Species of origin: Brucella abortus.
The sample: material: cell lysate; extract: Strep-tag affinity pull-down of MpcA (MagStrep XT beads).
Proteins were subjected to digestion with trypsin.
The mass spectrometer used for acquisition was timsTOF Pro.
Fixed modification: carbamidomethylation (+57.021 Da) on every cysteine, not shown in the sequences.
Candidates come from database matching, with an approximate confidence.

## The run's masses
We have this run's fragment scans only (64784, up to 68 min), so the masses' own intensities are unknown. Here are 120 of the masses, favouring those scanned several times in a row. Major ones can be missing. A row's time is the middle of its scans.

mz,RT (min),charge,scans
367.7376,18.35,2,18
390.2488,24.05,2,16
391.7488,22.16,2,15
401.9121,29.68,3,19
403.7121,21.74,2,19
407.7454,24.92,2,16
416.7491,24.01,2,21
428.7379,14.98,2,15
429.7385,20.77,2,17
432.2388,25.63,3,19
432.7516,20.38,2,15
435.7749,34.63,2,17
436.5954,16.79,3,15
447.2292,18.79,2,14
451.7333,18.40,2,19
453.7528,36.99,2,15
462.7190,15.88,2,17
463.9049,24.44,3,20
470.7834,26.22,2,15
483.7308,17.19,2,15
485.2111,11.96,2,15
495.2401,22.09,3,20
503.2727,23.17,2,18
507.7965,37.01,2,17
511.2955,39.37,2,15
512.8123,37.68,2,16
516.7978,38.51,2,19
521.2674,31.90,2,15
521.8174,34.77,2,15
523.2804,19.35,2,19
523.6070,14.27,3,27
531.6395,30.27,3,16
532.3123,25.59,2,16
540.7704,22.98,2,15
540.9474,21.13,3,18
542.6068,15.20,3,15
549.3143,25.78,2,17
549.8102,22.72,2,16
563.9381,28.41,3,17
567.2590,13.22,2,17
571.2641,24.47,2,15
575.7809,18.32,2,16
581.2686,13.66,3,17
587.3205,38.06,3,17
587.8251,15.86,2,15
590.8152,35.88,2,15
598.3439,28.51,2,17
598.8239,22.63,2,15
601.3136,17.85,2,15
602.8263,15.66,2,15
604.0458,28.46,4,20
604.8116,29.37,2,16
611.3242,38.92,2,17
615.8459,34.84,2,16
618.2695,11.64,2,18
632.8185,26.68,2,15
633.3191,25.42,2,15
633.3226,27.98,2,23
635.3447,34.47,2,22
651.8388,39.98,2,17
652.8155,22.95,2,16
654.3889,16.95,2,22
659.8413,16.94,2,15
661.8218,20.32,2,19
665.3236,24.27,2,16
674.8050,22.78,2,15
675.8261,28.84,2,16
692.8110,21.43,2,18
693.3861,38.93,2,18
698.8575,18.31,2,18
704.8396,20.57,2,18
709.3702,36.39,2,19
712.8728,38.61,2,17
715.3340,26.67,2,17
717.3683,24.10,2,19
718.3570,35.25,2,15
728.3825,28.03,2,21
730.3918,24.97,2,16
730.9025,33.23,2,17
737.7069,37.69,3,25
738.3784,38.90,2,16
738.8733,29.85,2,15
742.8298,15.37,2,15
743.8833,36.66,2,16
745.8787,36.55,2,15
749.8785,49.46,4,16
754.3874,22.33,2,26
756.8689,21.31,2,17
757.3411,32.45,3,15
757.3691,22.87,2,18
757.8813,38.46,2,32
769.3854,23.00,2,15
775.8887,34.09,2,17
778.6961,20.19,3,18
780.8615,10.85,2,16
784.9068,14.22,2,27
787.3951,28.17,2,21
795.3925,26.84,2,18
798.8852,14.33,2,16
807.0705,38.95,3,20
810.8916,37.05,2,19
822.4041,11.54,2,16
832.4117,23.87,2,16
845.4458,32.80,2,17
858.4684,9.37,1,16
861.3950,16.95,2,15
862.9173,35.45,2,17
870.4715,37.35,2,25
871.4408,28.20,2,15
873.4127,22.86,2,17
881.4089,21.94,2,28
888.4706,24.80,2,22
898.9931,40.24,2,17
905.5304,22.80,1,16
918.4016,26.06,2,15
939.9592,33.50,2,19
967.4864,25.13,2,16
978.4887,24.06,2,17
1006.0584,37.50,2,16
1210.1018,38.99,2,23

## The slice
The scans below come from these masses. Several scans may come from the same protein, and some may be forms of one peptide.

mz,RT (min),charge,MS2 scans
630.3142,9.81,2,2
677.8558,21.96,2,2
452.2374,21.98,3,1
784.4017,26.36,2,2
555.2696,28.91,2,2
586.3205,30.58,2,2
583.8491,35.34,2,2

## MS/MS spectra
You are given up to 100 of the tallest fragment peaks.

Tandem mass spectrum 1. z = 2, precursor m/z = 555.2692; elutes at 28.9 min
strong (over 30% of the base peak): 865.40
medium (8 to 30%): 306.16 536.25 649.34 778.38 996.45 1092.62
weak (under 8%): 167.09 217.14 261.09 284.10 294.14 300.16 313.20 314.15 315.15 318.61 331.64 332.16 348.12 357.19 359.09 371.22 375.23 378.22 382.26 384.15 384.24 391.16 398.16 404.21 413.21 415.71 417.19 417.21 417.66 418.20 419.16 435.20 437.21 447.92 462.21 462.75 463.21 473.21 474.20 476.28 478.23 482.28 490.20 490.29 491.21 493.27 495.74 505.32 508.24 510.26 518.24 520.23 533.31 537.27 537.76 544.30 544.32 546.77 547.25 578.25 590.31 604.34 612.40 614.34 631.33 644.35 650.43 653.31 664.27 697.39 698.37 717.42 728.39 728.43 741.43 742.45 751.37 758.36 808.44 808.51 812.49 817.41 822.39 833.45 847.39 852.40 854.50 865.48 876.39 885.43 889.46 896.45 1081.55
Marked peaks: 306.16 is y2; 435.20 is y3; 536.25 is y4; 649.34 is y5; 778.38 is y6; 865.40 is y7; 996.45 is y8; 332.16 is b3; 417.19 is y3-H2O; 518.24 is y4-H2O; 631.33 is y5-H2O; 847.39 is y7-H2O; 314.15 is b3-H2O; 217.14 is a2; 261.09 is int. EM; 348.12 is int. MSE
Top candidate: LMSEITEMR
Estimated probability: 99%
Protein: Myosin-14 (BruAb1_1582, Q57BS7)

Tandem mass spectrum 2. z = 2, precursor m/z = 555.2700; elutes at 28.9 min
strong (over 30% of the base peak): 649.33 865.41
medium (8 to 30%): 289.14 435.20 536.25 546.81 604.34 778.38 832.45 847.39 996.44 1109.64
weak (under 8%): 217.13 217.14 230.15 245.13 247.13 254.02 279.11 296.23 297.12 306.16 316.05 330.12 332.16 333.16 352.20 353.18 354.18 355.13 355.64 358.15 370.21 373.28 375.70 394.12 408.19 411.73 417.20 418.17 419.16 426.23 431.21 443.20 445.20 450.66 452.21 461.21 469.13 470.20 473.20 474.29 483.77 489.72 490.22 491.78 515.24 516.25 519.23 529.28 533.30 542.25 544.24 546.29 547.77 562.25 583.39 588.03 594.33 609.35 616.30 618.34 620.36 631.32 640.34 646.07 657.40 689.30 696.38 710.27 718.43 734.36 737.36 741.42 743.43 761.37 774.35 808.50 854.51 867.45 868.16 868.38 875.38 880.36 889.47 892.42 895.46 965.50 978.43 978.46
Same precursor as scan 1 and at about the same time. Recurring here: scan 1's b3, y2, y3, y4, y5, y6, y7 and y8.
Marked peaks: 306.16 is y2; 435.20 is y3; 536.25 is y4; 649.33 is y5; 778.38 is y6; 865.41 is y7; 996.44 is y8; 245.13 is b2; 332.16 is b3; 461.21 is b4; 289.14 is y2-NH3; 417.20 is y3-H2O; 418.17 is y3-NH3; 519.23 is y4-NH3; 631.32 is y5-H2O; 847.39 is y7-H2O; 978.43 is y8-H2O; 489.72 is y8-H2O 2+; 443.20 is b4-H2O; 217.14 is a2; 431.21 is int. SEIT
Top candidate: LMSEITEMR
Estimated probability: 99%
Protein: Myosin-14 (BruAb1_1582, Q57BS7)

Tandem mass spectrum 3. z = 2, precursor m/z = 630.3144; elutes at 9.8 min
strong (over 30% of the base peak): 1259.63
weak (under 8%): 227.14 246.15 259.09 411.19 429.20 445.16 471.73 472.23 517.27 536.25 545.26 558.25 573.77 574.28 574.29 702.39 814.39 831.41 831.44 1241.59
Marked peaks: 246.15 is y2; 517.27 is y5; 574.29 is y6; 702.39 is y7; 831.44 is y8; 545.26 is y10 2+; 573.77 is y11 2+; 429.20 is b4; 558.25 is b5; 814.39 is b8; 471.73 is y9-H2O 2+; 472.23 is y9-NH3 2+; 536.25 is y10-H2O 2+; 411.19 is b4-H2O; 1259.63 is precursor; 445.16 is int. GEEE
Top candidate: LGEEEKGAAEAR
Estimated probability: 99%
Protein: Myosin-14 (BruAb1_1582, Q57BS7)

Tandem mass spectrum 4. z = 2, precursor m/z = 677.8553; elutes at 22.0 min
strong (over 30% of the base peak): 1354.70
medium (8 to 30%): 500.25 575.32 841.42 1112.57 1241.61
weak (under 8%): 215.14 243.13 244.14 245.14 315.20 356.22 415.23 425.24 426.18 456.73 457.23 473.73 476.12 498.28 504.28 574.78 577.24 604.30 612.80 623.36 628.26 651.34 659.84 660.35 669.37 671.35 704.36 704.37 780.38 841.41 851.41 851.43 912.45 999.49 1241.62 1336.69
Marked peaks: 504.28 is y4; 575.32 is y5; 704.36 is y6; 841.42 is y7; 912.45 is y8; 456.73 is y8 2+; 999.49 is y9; 500.25 is y9 2+; 1112.57 is y10; 1241.61 is y11; 243.13 is b2; 356.22 is b3; 651.34 is b6; 780.38 is b7; 851.43 is b8; 612.80 is y11-NH3 2+; 425.24 is b4-H2O; 215.14 is a2; 1354.70 is precursor; 457.23 is y8 2+ iso1
Top candidate: IEISAHEAEISR
Estimated probability: 99%
Protein: Myosin-14 (BruAb1_1582, Q57BS7)

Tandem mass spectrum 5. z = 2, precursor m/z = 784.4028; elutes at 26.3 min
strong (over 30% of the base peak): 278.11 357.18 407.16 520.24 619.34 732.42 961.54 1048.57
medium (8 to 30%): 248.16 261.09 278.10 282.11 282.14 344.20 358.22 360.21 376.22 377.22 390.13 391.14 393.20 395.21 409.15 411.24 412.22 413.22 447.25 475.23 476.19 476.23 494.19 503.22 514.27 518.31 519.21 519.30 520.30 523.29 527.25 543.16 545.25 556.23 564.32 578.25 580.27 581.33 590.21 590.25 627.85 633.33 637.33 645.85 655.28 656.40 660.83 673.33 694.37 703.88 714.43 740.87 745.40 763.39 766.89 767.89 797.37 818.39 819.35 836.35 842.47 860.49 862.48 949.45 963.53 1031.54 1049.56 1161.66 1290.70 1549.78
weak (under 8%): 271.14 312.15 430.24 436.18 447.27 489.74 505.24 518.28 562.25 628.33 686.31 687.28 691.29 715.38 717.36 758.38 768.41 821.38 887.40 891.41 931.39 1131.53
Marked peaks: 248.16 is y2; 376.22 is y3; 447.25 is y4; 619.34 is y6; 732.42 is y7; 860.49 is y8; 961.54 is y9; 1048.57 is y10; 1161.66 is y11; 581.33 is y11 2+; 1290.70 is y12; 645.85 is y12 2+; 278.11 is b2; 407.16 is b3; 520.24 is b4; 949.45 is b8; 358.22 is y3-H2O; 430.24 is y4-NH3; 842.47 is y8-H2O; 1031.54 is y10-NH3; 637.33 is y12-NH3 2+; 694.37 is y13-NH3 2+; 261.09 is b2-NH3; 390.13 is b3-NH3; 503.22 is b4-NH3; 590.25 is b5-NH3; 691.29 is b6-NH3; 819.35 is b7-NH3; 357.18 is int. NEL
Top candidate: YNELSTQLTAAQTK
Estimated probability: 99%
Protein: Myosin-14 (BruAb1_1582, Q57BS7)

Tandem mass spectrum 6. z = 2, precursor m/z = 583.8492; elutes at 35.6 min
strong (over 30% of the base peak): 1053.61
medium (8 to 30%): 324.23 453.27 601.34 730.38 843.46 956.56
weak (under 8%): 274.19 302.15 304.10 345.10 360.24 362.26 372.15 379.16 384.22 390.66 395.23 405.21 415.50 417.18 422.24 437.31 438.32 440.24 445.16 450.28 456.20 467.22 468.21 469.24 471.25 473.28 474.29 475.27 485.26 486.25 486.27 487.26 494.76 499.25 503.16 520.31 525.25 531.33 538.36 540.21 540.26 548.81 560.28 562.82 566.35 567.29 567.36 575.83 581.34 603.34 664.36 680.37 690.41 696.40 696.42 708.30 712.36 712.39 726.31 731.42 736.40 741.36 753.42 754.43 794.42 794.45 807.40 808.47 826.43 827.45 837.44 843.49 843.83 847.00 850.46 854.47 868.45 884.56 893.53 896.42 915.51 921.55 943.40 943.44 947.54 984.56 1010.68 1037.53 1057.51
Marked peaks: 473.28 is y4; 601.34 is y5; 730.38 is y6; 843.46 is y7; 422.24 is y7 2+; 956.56 is y8; 1053.61 is y9; 324.23 is b3; 437.31 is b4; 566.35 is b5; 808.47 is b7; 921.55 is b8; 712.36 is y6-H2O; 826.43 is y7-NH3; 538.36 is a5; 453.27 is int. PLLE
Top candidate: IPLLEQNIAR
Estimated probability: 99%
Protein: Myosin-14 (BruAb1_1582, Q57BS7)

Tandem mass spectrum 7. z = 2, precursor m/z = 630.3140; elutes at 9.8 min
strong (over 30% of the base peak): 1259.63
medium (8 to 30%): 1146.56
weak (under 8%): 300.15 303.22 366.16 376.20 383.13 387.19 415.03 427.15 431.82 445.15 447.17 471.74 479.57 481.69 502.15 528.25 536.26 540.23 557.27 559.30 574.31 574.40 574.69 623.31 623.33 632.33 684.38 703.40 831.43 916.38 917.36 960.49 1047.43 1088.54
Marked peaks: 831.43 is y8; 960.49 is y9; 1146.56 is y11; 300.15 is b3; 557.27 is y6-NH3; 684.38 is y7-H2O; 471.74 is y9-H2O 2+; 536.26 is y10-H2O 2+; 540.23 is b5-H2O; 1259.63 is precursor; 387.19 is int. EEK; 445.15 is int. GEEE
Top candidate: LGEEEKGAAEAR
Estimated probability: 90%
Protein: Myosin-14 (BruAb1_1582, Q57BS7)

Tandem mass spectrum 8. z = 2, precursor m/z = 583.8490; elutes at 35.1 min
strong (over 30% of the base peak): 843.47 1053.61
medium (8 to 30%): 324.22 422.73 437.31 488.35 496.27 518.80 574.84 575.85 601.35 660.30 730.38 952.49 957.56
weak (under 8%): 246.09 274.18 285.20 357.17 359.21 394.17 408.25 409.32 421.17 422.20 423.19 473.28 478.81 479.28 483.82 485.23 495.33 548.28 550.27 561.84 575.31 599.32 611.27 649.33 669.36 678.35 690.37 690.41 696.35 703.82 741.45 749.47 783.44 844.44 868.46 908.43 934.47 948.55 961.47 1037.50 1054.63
Same precursor as scan 6. Recurring here: that scan's b3, b4, y4, y5, y6, y7 and y9.
Marked peaks: 473.28 is y4; 601.35 is y5; 730.38 is y6; 843.47 is y7; 1053.61 is y9; 324.22 is b3; 437.31 is b4; 518.80 is y9-NH3 2+; 409.32 is a4; 574.84 is precursor-H2O 2+; 485.23 is int. LEQN
Top candidate: IPLLEQNIAR
Estimated probability: 99%
Protein: Myosin-14 (BruAb1_1582, Q57BS7)

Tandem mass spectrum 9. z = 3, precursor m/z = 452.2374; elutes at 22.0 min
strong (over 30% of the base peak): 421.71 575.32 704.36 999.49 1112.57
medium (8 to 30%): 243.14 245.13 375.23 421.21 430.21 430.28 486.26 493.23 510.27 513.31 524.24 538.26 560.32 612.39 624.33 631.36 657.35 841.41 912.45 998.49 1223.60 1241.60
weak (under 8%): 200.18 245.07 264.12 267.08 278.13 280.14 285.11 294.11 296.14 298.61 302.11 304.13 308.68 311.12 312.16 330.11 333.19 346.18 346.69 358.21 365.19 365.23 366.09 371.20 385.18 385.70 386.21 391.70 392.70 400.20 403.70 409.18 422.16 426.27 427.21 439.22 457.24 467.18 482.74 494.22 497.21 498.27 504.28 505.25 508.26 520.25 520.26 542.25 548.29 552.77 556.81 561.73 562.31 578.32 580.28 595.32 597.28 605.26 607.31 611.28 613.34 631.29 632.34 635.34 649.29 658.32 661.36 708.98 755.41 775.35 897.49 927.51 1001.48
The same neutral mass as scan 4, at another charge and at about the same time. Shared peaks include scan 4's y4, y5, y6, y7, y8, y9, y10 and y11.
Marked peaks: 375.23 is y3; 504.28 is y4; 575.32 is y5; 704.36 is y6; 841.41 is y7; 421.21 is y7 2+; 912.45 is y8; 999.49 is y9; 1112.57 is y10; 1241.60 is y11; 243.14 is b2; 245.13 is y2-NH3; 358.21 is y3-NH3; 486.26 is y4-H2O; 1223.60 is y11-H2O; 409.18 is int. AHEA
Top candidate: IEISAHEAEISR
Estimated probability: 99%
Protein: Myosin-14 (BruAb1_1582, Q57BS7)

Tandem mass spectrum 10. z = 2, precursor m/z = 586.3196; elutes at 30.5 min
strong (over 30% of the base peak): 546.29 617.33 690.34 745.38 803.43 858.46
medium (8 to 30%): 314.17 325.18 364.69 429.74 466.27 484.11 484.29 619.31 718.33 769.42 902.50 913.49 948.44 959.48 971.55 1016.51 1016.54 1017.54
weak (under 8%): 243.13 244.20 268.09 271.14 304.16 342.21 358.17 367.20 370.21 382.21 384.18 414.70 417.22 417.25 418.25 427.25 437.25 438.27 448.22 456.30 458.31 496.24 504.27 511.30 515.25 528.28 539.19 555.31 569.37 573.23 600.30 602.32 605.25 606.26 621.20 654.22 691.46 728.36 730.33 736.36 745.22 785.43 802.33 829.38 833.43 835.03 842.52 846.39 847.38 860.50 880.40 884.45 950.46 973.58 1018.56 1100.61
Marked peaks: 304.16 is y2; 417.25 is y3; 546.29 is y4; 617.33 is y5; 745.38 is y6; 858.46 is y7; 429.74 is y7 2+; 971.55 is y8; 1100.61 is y9; 314.17 is b3; 427.25 is b4; 555.31 is b5; 528.28 is y4-H2O; 600.30 is y5-NH3; 728.36 is y6-NH3
Top candidate: AEILQAELER
Estimated probability: 99%
Protein: Myosin-14 (BruAb1_1582, Q57BS7)
Likely interfering peptide: GVNVLASDELR (2+), giving 370.21 is b4; 619.31 is y5; 690.34 is y6; 803.43 is y7; 902.50 is y8; 1016.54 is y9

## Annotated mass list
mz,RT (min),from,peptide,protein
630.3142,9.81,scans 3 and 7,LGEEEKGAAEAR,Myosin-14 (Q57BS7)
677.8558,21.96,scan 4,IEISAHEAEISR,Myosin-14 (Q57BS7)
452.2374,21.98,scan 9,IEISAHEAEISR,Myosin-14 (Q57BS7)
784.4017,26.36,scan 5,YNELSTQLTAAQTK,Myosin-14 (Q57BS7)
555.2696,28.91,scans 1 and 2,LMSEITEMR,Myosin-14 (Q57BS7)
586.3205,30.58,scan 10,AEILQAELER,Myosin-14 (Q57BS7)
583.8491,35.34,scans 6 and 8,IPLLEQNIAR,Myosin-14 (Q57BS7)

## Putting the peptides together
- Scans 1, 2, 3, 4, 5, 6, 7, 8, 9 and 10: 6 peptides of Myosin-14 (BruAb1_1582, Q57BS7). These scans cover residues 95-104, 109-120, 130-139, 156-176 and 186-199 of its 311 residues.